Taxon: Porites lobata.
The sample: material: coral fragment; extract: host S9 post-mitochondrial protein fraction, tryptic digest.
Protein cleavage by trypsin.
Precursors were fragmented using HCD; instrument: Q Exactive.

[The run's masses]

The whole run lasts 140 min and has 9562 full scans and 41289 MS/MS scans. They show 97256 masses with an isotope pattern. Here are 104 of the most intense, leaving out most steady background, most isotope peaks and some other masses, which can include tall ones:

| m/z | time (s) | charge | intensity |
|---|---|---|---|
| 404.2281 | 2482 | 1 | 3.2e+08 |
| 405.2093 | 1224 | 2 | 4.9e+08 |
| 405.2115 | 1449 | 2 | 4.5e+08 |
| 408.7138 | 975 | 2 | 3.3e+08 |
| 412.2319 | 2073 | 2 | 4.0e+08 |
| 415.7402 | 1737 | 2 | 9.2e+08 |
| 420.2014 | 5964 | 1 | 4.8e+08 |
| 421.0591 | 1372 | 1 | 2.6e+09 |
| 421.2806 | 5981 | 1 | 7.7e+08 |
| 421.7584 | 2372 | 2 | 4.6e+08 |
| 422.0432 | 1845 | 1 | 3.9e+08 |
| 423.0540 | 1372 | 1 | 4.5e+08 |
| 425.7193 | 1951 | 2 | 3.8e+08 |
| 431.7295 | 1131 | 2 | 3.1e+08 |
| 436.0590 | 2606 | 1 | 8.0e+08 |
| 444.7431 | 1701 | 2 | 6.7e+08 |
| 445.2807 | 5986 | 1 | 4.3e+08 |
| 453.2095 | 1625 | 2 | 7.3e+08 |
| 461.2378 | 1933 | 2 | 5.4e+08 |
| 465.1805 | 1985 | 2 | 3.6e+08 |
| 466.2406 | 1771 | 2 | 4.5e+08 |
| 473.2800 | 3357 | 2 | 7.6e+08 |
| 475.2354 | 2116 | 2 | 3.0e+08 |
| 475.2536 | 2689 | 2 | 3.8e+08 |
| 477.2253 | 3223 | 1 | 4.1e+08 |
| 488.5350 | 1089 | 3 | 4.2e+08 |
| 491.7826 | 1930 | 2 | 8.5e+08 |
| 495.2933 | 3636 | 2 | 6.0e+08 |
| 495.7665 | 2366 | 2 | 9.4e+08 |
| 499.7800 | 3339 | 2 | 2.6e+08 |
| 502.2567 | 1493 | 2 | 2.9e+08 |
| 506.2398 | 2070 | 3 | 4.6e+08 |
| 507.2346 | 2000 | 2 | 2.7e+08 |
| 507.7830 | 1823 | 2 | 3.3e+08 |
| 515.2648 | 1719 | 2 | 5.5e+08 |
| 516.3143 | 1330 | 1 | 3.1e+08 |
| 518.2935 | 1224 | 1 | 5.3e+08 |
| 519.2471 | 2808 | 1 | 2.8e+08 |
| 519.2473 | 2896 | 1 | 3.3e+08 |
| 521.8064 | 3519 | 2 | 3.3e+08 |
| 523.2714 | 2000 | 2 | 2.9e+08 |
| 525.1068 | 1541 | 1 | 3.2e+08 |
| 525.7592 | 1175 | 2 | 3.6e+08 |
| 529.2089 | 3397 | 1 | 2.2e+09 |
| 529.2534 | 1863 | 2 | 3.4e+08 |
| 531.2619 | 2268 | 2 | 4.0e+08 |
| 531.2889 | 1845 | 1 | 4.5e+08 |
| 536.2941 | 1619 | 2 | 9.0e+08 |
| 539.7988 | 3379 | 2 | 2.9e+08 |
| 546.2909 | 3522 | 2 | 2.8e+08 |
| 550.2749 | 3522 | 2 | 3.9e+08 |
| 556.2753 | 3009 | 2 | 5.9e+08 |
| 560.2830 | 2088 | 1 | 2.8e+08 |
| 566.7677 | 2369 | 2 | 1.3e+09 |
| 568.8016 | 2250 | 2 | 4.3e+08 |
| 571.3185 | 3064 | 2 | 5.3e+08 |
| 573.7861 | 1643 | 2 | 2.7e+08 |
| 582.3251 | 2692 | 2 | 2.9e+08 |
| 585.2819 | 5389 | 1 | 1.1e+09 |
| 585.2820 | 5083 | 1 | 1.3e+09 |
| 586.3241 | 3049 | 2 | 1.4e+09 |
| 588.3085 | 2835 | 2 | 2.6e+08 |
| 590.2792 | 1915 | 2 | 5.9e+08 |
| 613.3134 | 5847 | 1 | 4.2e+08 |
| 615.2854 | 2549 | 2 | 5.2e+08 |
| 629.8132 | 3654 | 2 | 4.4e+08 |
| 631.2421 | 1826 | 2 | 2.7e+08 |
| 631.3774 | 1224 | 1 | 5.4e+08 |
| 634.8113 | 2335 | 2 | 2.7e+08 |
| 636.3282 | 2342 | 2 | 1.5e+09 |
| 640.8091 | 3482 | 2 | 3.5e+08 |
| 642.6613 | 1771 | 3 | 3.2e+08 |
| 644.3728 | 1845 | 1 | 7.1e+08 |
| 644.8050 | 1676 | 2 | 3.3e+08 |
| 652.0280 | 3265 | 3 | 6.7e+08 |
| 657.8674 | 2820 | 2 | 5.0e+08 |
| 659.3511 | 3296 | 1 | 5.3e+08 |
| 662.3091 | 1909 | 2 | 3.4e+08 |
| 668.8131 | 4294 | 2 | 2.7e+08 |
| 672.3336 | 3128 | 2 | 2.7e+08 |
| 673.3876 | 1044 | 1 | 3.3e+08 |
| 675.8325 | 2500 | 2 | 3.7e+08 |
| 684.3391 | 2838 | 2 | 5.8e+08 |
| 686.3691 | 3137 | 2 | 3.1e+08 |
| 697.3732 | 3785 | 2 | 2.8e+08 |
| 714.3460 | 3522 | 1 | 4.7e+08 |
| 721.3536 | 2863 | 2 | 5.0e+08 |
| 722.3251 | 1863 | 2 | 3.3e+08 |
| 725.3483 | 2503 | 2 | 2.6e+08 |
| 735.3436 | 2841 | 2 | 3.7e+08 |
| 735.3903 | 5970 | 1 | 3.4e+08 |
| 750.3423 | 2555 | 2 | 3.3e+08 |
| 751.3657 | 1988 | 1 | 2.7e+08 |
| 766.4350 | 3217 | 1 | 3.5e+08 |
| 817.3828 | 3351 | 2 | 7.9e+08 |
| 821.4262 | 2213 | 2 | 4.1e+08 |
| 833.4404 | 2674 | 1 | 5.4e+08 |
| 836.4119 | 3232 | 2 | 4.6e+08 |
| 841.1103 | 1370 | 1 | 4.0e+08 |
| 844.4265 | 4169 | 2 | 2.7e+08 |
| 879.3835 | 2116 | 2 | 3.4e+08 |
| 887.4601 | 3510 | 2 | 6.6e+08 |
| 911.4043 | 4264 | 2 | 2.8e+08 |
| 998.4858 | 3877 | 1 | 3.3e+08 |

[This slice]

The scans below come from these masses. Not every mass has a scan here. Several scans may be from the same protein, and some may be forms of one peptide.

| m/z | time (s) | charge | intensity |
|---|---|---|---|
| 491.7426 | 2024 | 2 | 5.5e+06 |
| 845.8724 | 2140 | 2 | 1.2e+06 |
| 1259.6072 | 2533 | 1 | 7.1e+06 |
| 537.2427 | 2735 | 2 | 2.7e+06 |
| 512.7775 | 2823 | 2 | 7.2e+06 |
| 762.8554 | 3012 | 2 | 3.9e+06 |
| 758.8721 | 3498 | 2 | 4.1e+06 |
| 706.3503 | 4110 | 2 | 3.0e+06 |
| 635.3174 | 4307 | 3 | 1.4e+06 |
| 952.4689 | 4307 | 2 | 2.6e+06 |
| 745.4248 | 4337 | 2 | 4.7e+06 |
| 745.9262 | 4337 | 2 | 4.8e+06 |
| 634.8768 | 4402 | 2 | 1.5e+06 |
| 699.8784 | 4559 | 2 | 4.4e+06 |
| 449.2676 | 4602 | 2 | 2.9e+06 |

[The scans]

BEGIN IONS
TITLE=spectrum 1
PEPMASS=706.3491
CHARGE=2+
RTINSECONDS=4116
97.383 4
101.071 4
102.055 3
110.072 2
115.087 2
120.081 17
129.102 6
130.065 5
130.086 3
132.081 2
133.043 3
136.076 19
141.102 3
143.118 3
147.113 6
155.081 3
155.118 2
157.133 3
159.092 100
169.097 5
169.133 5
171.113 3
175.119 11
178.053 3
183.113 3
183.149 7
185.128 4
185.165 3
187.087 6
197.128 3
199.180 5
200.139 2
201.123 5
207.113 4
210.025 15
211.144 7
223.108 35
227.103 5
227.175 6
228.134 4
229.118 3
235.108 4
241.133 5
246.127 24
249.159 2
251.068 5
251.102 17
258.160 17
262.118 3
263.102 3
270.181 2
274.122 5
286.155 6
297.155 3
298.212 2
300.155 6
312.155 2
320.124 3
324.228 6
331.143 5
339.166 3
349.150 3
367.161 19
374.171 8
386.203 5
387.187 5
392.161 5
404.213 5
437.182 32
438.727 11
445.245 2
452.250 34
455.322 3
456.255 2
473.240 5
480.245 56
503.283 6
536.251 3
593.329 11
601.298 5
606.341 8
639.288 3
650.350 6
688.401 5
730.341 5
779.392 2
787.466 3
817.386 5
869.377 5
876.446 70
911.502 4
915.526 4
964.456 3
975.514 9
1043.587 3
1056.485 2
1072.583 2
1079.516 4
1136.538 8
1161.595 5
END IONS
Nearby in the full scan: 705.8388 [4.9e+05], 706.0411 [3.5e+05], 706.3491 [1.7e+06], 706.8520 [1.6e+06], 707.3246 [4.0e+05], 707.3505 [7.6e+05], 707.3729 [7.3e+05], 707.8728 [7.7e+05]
What each peak is: 147.113 [y1 +K], 404.213 [y3 +QE], 503.283 [y4 +V], 650.350 [y5 +F], 779.392 [y6 +E], 876.446 [y7 +P], 438.727 [y7^2+], 975.514 [y8 +V], 1161.595 [y9 +W], 251.102 [b2 +SY], 437.182 [b3 +W], 536.251 [b4 +V], 1136.538 [b9], 129.102 [y1-H2O], 130.086 [y1-NH3], 386.203 [y3-H2O], 387.187 [y3-NH3], 223.108 [a2], 169.133 [int(VP-CO)], 197.128 [int(VP)], 200.139 [int(VQ-CO)], 227.103 [int(PE)], 228.134 [int(VQ)], 258.160 [int(WV-CO)], 286.155 [int(WV)], 374.171 [int(PEF)], 473.240 [int(VPEF)], 601.298 [int(PEFVQ)], 730.341 [int(PEFVQE)], 101.071 [imm Q], 102.055 [imm E], 120.081 [imm F], 136.076 [imm Y], 159.092 [imm W]
Call: SYWVPEFVQEK
Confidence: 0.99
Other candidates: none

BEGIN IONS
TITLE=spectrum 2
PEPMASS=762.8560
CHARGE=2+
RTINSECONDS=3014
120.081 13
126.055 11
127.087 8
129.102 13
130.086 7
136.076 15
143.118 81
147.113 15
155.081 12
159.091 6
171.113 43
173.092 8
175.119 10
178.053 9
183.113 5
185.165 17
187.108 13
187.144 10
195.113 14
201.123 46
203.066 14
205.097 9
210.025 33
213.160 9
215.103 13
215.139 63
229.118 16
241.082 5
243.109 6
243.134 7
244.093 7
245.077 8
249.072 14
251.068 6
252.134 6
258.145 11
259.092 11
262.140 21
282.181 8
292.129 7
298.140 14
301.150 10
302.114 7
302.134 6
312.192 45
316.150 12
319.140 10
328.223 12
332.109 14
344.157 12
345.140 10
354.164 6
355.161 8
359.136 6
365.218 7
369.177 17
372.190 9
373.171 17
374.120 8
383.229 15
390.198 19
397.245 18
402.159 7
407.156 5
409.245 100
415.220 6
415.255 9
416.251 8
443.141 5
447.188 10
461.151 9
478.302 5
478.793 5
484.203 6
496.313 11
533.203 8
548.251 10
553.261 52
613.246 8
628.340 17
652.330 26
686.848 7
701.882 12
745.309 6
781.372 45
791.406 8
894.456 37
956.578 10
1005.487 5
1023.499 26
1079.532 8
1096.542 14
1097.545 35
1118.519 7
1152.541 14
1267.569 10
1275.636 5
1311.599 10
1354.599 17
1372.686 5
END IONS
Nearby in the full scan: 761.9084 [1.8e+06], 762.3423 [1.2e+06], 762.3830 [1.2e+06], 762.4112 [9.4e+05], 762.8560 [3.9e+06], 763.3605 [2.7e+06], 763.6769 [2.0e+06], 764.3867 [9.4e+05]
What each peak is: 147.113 [y1 +K], 262.140 [y2 +D], 390.198 [y3 +Q], 553.261 [y4 +Y], 652.330 [y5 +V], 781.372 [y6 +E], 894.456 [y7 +I], 1023.499 [y8 +E], 1152.541 [y9 +E], 1267.569 [y10 +D], 1354.599 [y11 +S], 171.113 [b2 +GL], 258.145 [b3 +S], 373.171 [b4 +D], 129.102 [y1-H2O], 130.086 [y1-NH3], 372.190 [y3-H2O], 1005.487 [y8-H2O], 355.161 [b4-H2O], 484.203 [b5-H2O], 613.246 [b6-H2O], 143.118 [a2], 298.140 [int(LSD-H2O)], 316.150 [int(LSD)], 332.109 [int(SDE)], 374.120 [int(DEE)], 407.156 [int(YQD)], 461.151 [int(SDEE)], 136.076 [imm Y]
Call: GLSDEEIEVYQDK
Confidence: 0.99
Other candidates: none

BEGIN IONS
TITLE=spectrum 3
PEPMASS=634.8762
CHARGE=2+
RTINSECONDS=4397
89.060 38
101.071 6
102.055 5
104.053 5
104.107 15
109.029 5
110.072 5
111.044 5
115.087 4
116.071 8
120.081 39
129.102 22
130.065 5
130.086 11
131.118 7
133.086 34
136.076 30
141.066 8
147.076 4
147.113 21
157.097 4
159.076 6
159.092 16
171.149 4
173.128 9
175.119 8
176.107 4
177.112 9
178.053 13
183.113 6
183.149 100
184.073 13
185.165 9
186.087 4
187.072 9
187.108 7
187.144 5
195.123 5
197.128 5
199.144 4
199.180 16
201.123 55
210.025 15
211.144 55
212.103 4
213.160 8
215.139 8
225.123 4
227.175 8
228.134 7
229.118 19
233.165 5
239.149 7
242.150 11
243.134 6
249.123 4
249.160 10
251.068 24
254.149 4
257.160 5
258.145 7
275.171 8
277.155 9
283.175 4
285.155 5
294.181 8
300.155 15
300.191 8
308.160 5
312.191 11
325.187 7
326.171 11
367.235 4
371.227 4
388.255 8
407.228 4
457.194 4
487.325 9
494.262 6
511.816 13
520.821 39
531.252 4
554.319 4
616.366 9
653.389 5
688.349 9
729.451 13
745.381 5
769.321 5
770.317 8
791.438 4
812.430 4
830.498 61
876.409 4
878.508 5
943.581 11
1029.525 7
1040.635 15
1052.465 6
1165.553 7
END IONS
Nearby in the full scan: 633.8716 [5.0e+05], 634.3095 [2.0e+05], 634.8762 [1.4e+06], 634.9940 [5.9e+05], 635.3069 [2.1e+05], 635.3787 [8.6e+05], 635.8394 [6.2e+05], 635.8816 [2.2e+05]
What each peak is: 147.113 [y1 +K], 275.171 [y2 +Q], 388.255 [y3 +L], 487.325 [y4 +V], 616.366 [y5 +E], 729.451 [y6 +L], 830.498 [y7 +T], 943.581 [y8 +I], 1040.635 [y9 +P], 520.821 [y9^2+], 229.118 [b2 +DL], 326.171 [b3 +P], 653.389 [b6 +ITL], 129.102 [y1-H2O], 130.086 [y1-NH3], 257.160 [y2-H2O], 258.145 [y2-NH3], 371.227 [y3-NH3], 511.816 [y9-H2O^2+], 308.160 [b3-H2O], 201.123 [a2], 294.181 [int(PIT-H2O)], 312.191 [int(PIT)], 554.319 [int(PITLE)], 101.071 [imm Q], 102.055 [imm E]
Call: DLPITLEVLQK
Confidence: 0.99
Other candidates: none

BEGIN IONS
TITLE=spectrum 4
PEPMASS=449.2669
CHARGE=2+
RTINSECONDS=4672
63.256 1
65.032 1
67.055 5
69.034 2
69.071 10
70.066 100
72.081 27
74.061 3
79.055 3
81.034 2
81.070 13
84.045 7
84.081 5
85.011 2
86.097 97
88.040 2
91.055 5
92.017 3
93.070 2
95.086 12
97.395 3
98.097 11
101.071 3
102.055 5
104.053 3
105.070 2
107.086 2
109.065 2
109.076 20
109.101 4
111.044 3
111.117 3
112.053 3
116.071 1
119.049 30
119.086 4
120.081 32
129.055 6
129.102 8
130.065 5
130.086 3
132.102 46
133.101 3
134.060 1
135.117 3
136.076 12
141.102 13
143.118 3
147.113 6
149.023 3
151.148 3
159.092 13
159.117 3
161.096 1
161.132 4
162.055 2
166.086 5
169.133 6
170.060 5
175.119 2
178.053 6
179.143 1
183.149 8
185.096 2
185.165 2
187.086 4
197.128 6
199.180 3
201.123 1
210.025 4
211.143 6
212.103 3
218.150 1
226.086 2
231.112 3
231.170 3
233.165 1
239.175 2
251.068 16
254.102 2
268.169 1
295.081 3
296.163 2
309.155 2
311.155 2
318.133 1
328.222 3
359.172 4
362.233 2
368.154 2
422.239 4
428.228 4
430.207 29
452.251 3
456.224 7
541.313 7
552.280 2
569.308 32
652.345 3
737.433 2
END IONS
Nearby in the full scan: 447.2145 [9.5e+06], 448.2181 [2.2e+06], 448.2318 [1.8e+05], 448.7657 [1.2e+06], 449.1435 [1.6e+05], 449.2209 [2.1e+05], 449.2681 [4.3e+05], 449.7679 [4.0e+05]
What each peak is: -
Call: unassigned

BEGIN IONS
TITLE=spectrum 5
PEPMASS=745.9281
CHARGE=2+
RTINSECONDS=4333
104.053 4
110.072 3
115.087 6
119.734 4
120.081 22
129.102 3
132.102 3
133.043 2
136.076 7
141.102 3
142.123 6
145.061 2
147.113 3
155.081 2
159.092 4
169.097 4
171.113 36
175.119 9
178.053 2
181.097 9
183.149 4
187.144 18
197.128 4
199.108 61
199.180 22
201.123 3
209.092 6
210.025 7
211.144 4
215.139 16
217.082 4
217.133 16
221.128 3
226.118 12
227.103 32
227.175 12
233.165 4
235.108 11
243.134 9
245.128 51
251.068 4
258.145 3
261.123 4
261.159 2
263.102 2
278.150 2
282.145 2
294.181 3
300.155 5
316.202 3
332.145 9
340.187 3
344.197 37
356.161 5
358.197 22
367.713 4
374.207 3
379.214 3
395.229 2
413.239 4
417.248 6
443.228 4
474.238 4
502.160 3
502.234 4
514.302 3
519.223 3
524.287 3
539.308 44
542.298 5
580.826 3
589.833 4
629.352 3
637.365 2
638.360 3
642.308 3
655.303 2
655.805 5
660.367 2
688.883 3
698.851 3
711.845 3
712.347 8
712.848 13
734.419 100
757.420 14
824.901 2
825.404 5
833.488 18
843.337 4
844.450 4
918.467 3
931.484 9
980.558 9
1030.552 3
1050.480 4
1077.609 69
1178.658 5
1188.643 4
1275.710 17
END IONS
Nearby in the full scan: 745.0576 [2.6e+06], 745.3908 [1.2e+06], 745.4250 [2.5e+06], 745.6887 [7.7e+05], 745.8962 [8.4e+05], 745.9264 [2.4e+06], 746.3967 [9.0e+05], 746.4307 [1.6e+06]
What each peak is: 175.119 [y1 +R], 637.365 [y5], 734.419 [y6 +P], 367.713 [y6^2+], 833.488 [y7 +V], 417.248 [y7^2+], 980.558 [y8 +F], 1077.609 [y9 +P], 539.308 [y9^2+], 1178.658 [y10 +T], 589.833 [y10^2+], 1275.710 [y11 +P], 638.360 [y11^2+], 688.883 [y12^2+ +T], 215.139 [b2 +IT], 413.239 [b4 +PT], 580.826 [y10-H2O^2+], 629.352 [y11-H2O^2+], 197.128 [b2-H2O], 294.181 [b3-H2O], 395.229 [b4-H2O], 187.144 [a2], 282.145 [int(TPT-H2O)], 300.155 [int(TPT)], 344.197 [int(PFV)], 443.228 [int(PTPF)], 542.298 [int(PTPFV)], 120.081 [imm F], 136.076 [imm Y]
Call: ITPTPFVPYSVLR selected as M+1
Confidence: 0.99
Other candidates: none

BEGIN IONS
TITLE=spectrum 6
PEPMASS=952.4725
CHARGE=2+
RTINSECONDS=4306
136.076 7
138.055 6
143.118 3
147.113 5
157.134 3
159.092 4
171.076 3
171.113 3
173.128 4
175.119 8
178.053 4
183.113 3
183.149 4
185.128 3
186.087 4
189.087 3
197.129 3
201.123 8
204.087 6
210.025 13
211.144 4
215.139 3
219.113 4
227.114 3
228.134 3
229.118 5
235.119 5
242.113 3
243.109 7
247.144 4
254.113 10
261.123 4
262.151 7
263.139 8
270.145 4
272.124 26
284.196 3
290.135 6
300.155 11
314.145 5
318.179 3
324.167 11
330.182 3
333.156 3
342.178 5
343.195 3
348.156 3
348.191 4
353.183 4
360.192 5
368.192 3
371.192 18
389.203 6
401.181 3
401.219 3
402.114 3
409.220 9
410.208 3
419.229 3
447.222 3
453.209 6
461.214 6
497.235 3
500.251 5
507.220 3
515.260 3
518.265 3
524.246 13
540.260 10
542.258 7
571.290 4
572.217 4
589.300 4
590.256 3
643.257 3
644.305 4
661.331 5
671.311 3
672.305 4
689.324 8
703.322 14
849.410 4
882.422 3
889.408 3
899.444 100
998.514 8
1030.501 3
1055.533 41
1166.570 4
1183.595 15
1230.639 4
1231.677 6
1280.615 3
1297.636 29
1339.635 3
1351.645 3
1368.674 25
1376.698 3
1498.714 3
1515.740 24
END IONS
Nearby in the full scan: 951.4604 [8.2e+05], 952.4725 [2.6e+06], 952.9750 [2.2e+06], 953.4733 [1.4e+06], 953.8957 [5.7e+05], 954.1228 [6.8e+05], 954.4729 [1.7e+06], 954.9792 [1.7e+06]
What each peak is: 175.119 [y1 +R], 262.151 [y2 +S], 409.220 [y3 +F], 540.260 [y4 +M], 703.322 [y5 +Y], 899.444 [y7 +PV], 998.514 [y8 +V], 1055.533 [y9 +G], 1183.595 [y10 +Q], 1297.636 [y11 +N], 1368.674 [y12 +A], 1515.740 [y13 +F], 189.087 [b2 +TS], 290.135 [b3 +T], 389.203 [b4 +V], 849.410 [b8], 882.422 [y7-NH3], 1166.570 [y10-NH3], 1280.615 [y11-NH3], 1351.645 [y12-NH3], 1498.714 [y13-NH3], 171.076 [b2-H2O], 272.124 [b3-H2O], 371.192 [b4-H2O], 518.265 [b5-H2O], 589.300 [b6-H2O], 889.408 [b9-NH3], 173.128 [int(TV-CO)], 183.113 [int(TV-H2O)], 186.087 [int(AN)], 197.129 [int(VP)], 201.123 [int(TV)], 219.113 [int(FA)], 243.109 [int(NQ)], 247.144 [int(VF)], 263.139 [int(VY)], 314.145 [int(ANQ)], 318.179 [int(VFA)], 330.182 [int(TVF-H2O)], 333.156 [int(FAN)], 348.191 [int(TVF)], 360.192 [int(PVY)], 419.229 [int(TVFA)], 461.214 [int(FANQ)], 136.076 [imm Y]
Call: TSTVFANQGVPVYMFSR
Confidence: 0.99
Other candidates: none

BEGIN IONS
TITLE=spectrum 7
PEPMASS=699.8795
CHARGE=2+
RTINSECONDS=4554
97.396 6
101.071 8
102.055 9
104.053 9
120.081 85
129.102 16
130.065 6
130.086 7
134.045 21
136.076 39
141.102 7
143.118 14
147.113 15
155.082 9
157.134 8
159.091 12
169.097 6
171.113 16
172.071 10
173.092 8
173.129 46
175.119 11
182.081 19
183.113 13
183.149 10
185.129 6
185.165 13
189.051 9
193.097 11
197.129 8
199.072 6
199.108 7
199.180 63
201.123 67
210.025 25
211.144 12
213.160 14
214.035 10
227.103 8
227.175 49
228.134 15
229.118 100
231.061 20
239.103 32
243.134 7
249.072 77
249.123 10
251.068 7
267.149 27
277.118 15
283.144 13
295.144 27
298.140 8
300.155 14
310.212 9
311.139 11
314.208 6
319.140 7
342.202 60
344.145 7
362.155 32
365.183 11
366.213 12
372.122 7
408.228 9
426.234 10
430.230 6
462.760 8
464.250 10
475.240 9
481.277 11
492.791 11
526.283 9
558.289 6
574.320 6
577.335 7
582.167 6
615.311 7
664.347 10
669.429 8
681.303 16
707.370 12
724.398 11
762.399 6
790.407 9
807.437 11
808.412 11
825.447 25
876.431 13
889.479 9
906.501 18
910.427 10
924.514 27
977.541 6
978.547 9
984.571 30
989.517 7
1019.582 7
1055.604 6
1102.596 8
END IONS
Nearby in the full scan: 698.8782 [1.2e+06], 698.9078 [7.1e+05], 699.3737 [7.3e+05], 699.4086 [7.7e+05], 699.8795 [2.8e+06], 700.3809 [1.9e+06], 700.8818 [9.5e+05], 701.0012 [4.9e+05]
What each peak is: 134.045 [y1 +D], 249.072 [y2 +D], 362.155 [y3 +L], 475.240 [y4 +I], 201.123 [b2 +TV], 558.289 [b6], 615.311 [b7 +G], 825.447 [b9 +PL], 924.514 [b10 +V], 231.061 [y2-H2O], 344.145 [y3-H2O], 183.113 [b2-H2O], 426.234 [b5-H2O], 807.437 [b9-H2O], 906.501 [b10-H2O], 1019.582 [b11-H2O], 173.129 [a2], 310.212 [int(PLV)], 342.202 [int(ILD)]
Call: TVSGVNGPLVILDD
Confidence: 0.99
Other candidates: none

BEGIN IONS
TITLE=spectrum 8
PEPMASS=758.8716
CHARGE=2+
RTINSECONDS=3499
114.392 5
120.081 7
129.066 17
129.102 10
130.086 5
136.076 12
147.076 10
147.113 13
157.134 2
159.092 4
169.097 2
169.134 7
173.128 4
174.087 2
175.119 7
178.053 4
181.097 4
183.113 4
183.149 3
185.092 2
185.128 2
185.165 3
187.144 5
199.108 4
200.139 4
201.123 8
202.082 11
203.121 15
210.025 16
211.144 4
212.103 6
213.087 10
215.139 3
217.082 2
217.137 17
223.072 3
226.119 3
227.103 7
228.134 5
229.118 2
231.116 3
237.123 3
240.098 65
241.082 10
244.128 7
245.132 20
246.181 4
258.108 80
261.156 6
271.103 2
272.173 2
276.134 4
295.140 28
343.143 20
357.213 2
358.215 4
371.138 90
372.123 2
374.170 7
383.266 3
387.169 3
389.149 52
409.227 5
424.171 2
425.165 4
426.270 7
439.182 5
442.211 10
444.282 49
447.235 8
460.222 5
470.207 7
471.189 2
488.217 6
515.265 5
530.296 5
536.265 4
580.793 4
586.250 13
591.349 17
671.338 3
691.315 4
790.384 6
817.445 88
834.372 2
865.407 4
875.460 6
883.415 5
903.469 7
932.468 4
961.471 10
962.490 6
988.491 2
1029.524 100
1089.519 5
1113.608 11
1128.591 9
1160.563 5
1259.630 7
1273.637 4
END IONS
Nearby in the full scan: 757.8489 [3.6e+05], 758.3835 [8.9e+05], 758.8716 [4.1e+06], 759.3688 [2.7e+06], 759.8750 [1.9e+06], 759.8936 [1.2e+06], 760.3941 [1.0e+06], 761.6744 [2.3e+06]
What each peak is: 147.113 [y1 +K], 246.181 [y2 +V], 444.282 [y4 +PT], 591.349 [y5 +F], 817.445 [y7 +PE], 409.227 [y7^2+], 932.468 [y8 +D], 1029.524 [y9 +P], 515.265 [y9^2+], 1128.591 [y10 +V], 1259.630 [y11 +M], 258.108 [b2 +EQ], 389.149 [b3 +M], 488.217 [b4 +V], 129.102 [y1-H2O], 130.086 [y1-NH3], 426.270 [y4-H2O], 240.098 [b2-H2O], 241.082 [b2-NH3], 371.138 [b3-H2O], 372.123 [b3-NH3], 470.207 [b4-H2O], 471.189 [b4-NH3], 460.222 [a4], 173.128 [int(TV-CO)], 181.097 [int(PT-H2O)], 183.113 [int(TV-H2O)], 185.092 [int(PD-CO)], 199.108 [int(PT)], 201.123 [int(TV)], 203.121 [int(MV-CO)], 213.087 [int(PD)], 227.103 [int(PE)], 231.116 [int(MV)], 374.170 [int(PEF)], 439.182 [int(PDPE)], 586.250 [int(PDPEF)], 671.338 [int(PEFPTV)], 120.081 [imm F]
Call: EQMVPDPEFPTVK
Confidence: 0.99
Other candidates: none

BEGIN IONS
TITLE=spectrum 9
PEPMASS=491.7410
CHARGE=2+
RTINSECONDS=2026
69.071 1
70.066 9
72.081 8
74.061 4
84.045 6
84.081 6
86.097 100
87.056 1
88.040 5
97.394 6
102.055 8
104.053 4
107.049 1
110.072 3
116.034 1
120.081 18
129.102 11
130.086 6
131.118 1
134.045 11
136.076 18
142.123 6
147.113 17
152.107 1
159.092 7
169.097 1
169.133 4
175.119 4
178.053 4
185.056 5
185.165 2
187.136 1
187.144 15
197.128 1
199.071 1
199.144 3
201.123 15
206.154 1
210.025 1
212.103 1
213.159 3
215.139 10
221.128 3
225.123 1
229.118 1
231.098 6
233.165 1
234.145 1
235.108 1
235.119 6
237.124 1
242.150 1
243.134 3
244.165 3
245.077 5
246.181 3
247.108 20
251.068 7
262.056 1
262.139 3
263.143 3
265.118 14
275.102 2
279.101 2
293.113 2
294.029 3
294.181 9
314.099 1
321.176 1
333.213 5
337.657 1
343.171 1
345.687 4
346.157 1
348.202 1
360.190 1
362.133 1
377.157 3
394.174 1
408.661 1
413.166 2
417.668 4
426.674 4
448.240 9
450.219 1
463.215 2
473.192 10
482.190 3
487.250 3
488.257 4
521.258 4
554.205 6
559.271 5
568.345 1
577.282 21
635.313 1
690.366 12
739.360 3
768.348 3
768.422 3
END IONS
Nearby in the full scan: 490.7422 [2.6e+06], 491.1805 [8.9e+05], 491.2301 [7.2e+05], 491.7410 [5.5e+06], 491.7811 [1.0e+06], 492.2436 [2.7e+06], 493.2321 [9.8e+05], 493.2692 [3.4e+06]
What each peak is: 147.113 [y1 +K], 246.181 [y2 +V], 333.213 [y3 +S], 448.240 [y4 +D], 577.282 [y5 +E], 690.366 [y6 +I], 345.687 [y6^2+], 293.113 [b2 +EY], 129.102 [y1-H2O], 130.086 [y1-NH3], 559.271 [y5-H2O], 275.102 [b2-H2O], 102.055 [a1], 265.118 [a2], 215.139 [int(IE-CO)], 225.123 [int(IE-H2O)], 243.134 [int(IE)], 245.077 [int(ED)], 72.081 [imm V], 84.045 [imm E-H2O], 84.081 [imm K-NH3], 86.097 [imm L/I], 88.040 [imm D], 136.076 [imm Y]
Call: EYIEDSVK
Confidence: 0.95
Other candidates: none

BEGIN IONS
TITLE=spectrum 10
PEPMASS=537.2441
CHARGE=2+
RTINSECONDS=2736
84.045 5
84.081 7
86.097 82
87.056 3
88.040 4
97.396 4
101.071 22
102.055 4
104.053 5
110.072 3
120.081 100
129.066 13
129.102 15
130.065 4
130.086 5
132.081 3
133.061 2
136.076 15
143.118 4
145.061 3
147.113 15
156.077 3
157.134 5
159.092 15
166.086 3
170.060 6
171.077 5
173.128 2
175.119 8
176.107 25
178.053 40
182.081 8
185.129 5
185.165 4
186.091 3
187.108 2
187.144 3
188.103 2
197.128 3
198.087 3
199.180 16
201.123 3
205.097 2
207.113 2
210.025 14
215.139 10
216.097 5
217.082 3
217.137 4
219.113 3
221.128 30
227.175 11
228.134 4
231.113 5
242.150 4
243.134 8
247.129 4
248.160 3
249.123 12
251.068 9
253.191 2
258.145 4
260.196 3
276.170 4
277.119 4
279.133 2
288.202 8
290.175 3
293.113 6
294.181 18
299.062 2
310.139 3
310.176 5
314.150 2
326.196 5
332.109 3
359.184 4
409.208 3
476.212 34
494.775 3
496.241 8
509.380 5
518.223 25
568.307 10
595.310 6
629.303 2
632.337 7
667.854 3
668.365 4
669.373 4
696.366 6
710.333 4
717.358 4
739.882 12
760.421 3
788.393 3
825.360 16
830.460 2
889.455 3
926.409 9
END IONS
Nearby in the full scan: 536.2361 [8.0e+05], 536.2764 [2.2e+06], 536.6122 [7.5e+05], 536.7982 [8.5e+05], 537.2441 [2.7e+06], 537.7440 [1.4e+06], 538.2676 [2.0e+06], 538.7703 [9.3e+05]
What each peak is: 147.113 [y1 +K], 294.181 [y2 +F], 409.208 [y3 +D], 496.241 [y4 +S], 595.310 [y5 +V], 710.333 [y6 +D], 825.360 [y7 +D], 926.409 [y8 +T], 249.123 [b2 +FT], 129.102 [y1-H2O], 130.086 [y1-NH3], 276.170 [y2-H2O], 231.113 [b2-H2O], 221.128 [a2], 332.109 [int(TDD)], 84.081 [imm K-NH3], 88.040 [imm D], 120.081 [imm F]
Call: FTDDVSDFK
Confidence: 0.99
Other candidates: none

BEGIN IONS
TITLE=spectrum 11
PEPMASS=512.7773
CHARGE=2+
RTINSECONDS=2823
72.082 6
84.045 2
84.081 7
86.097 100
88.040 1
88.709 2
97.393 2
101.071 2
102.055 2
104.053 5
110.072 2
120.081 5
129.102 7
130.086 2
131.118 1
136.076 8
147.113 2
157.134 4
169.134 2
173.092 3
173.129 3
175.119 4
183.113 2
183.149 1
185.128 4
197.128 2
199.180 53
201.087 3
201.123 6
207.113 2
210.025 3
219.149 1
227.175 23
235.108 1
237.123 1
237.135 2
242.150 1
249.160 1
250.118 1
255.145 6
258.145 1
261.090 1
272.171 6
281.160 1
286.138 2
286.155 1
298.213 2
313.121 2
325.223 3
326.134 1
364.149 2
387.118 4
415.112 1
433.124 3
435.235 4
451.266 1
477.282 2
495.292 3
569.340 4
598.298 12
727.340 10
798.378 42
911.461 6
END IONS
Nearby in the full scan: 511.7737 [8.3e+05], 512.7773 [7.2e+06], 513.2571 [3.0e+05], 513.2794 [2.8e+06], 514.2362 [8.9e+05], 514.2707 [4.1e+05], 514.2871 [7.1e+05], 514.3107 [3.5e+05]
What each peak is: 175.119 [y1 +R], 272.171 [y2 +P], 435.235 [y3 +Y], 598.298 [y4 +Y], 727.340 [y5 +E], 798.378 [y6 +A], 911.461 [y7 +L], 227.175 [b2 +IL], 298.213 [b3 +A], 255.145 [y2-NH3], 199.180 [a2], 157.134 [int(LA-CO)], 173.092 [int(AE-CO)], 185.128 [int(LA)], 201.087 [int(AE)], 364.149 [int(AEY)], 84.045 [imm E-H2O], 86.097 [imm L/I], 102.055 [imm E], 136.076 [imm Y]
Call: ILAEYYPR
Confidence: 0.99
Other candidates: none

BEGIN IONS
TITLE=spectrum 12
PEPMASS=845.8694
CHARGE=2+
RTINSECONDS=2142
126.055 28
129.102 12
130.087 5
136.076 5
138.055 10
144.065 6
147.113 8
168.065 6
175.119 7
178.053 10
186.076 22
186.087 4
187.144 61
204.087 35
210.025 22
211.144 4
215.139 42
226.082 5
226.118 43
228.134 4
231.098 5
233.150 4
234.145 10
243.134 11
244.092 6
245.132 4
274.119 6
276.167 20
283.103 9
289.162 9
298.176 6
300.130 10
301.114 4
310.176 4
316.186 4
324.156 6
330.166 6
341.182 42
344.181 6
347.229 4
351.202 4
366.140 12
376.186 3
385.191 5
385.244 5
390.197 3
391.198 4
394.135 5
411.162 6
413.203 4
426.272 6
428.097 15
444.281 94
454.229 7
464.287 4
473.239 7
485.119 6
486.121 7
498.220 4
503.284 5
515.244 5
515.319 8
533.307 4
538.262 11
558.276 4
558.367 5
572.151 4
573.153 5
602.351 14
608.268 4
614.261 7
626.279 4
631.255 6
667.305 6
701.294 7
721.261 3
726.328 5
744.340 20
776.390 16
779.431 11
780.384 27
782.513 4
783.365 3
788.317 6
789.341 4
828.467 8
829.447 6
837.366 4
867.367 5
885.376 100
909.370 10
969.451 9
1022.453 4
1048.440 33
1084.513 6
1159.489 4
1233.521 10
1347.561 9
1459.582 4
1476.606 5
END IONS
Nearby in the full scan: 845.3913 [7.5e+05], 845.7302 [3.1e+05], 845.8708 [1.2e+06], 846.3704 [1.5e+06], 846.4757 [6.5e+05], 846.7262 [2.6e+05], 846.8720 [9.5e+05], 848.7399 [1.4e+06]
What each peak is: 147.113 [y1 +K], 310.176 [y2 +Y], 454.229 [y4 +GS], 614.261 [y5 +C[Carbamidomethyl]], 701.294 [y6 +S], 788.317 [y7 +S], 885.376 [y8 +P], 1048.440 [y9 +Y], 1233.521 [y11 +GQ], 1347.561 [y12 +N], 1476.606 [y13 +E], 215.139 [b2 +TL], 344.181 [b3 +E], 515.244 [b5 +NG], 129.102 [y1-H2O], 130.087 [y1-NH3], 867.367 [y8-H2O], 1459.582 [y13-NH3], 498.220 [b5-NH3], 626.279 [b6-NH3], 789.341 [b7-NH3], 187.144 [a2], 316.186 [a3], 837.366 [prec-NH3^2+], 283.103 [int(ENG-H2O)], 300.130 [int(NGQ)], 301.114 [int(ENG)], 136.076 [imm Y]
Call: TLENGQYPSSC[Carbamidomethyl]GSYK
Confidence: 0.99
Other candidates: none

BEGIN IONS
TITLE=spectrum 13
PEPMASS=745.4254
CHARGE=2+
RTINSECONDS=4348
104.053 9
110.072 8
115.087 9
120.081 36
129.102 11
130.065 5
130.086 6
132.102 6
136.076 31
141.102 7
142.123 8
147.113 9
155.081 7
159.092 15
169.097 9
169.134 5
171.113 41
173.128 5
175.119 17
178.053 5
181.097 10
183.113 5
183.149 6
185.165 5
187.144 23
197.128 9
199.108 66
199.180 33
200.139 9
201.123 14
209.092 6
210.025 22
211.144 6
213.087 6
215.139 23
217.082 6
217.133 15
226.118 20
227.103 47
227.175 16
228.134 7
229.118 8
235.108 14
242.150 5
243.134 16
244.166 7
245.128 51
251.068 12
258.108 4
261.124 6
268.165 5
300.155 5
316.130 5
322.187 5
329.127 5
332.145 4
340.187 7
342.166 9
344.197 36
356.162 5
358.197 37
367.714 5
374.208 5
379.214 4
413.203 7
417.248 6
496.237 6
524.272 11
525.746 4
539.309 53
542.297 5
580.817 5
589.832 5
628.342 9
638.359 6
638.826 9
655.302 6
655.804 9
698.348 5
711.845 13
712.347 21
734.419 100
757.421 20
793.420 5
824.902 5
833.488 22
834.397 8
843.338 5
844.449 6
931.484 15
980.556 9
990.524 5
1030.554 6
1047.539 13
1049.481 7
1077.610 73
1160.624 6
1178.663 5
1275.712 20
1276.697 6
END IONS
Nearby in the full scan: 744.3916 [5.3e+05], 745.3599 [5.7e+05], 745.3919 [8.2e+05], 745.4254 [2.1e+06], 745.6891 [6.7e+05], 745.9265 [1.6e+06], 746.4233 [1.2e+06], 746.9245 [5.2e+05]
What each peak is: 175.119 [y1 +R], 734.419 [y6], 367.714 [y6^2+], 833.488 [y7 +V], 417.248 [y7^2+], 980.556 [y8 +F], 1077.610 [y9 +P], 539.309 [y9^2+], 1178.663 [y10 +T], 589.832 [y10^2+], 1275.712 [y11 +P], 638.359 [y11^2+], 215.139 [b2 +IT], 197.128 [b2-H2O], 187.144 [a2], 300.155 [int(TPT)], 344.197 [int(PFV)], 542.297 [int(PTPFV)], 120.081 [imm F], 136.076 [imm Y]
Call: ITPTPFVPYSVLR
Confidence: 0.95
Other candidates: none

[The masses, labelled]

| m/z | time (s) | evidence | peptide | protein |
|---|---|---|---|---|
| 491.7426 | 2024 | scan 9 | EYIEDSVK | isoleucine--tRNA ligase (A0ABN8P3I7) |
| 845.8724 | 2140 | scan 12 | TLENGQYPSSC[Carbamidomethyl]GSYK | Reverse transcriptase domain-containing protein (A0ABN8RQU4) |
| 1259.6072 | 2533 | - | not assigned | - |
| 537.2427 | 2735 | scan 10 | FTDDVSDFK | isoleucine--tRNA ligase (A0ABN8P3I7) |
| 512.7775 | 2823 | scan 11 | ILAEYYPR | Vacuolar proton pump subunit B (A0ABN8N7R8) |
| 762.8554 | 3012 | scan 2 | GLSDEEIEVYQDK | isoleucine--tRNA ligase (A0ABN8P3I7) |
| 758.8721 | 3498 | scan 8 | EQMVPDPEFPTVK | Reverse transcriptase domain-containing protein (A0ABN8RQU4) |
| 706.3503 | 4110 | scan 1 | SYWVPEFVQEK | isoleucine--tRNA ligase (A0ABN8P3I7) |
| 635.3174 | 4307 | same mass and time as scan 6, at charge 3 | TSTVFANQGVPVYMFSR | Reverse transcriptase domain-containing protein (A0ABN8RQU4) |
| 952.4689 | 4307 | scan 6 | TSTVFANQGVPVYMFSR | Reverse transcriptase domain-containing protein (A0ABN8RQU4) |
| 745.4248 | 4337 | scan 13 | ITPTPFVPYSVLR | Reverse transcriptase domain-containing protein (A0ABN8RQU4) |
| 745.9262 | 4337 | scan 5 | ITPTPFVPYSVLR selected as M+1 | Reverse transcriptase domain-containing protein (A0ABN8RQU4) |
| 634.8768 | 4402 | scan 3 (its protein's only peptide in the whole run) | DLPITLEVLQK | Transcription elongation factor (A0ABN8QCT8) (rests on one peptide) |
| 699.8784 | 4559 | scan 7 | TVSGVNGPLVILDD | Vacuolar proton pump subunit B (A0ABN8N7R8) |
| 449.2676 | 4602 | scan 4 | not assigned | - |

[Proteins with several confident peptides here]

- Scans 1, 2, 9 and 10: 4 peptides of isoleucine--tRNA ligase (PLOB_00032950, A0ABN8P3I7). These scans cover residues 401-409, 476-486, 960-972 and 1077-1084 of its 1216 residues.
- Scans 5, 6, 8, 12 and 13: 4 peptides of Reverse transcriptase domain-containing protein (PLOB_00022481, A0ABN8RQU4). These scans cover residues 44-73, 198-210 and 417-431 of its 665 residues.
- Scans 7 and 11: 2 peptides of Vacuolar proton pump subunit B (PLOB_00002957, A0ABN8N7R8). These scans cover residues 32-45 and 482-489 of its 496 residues.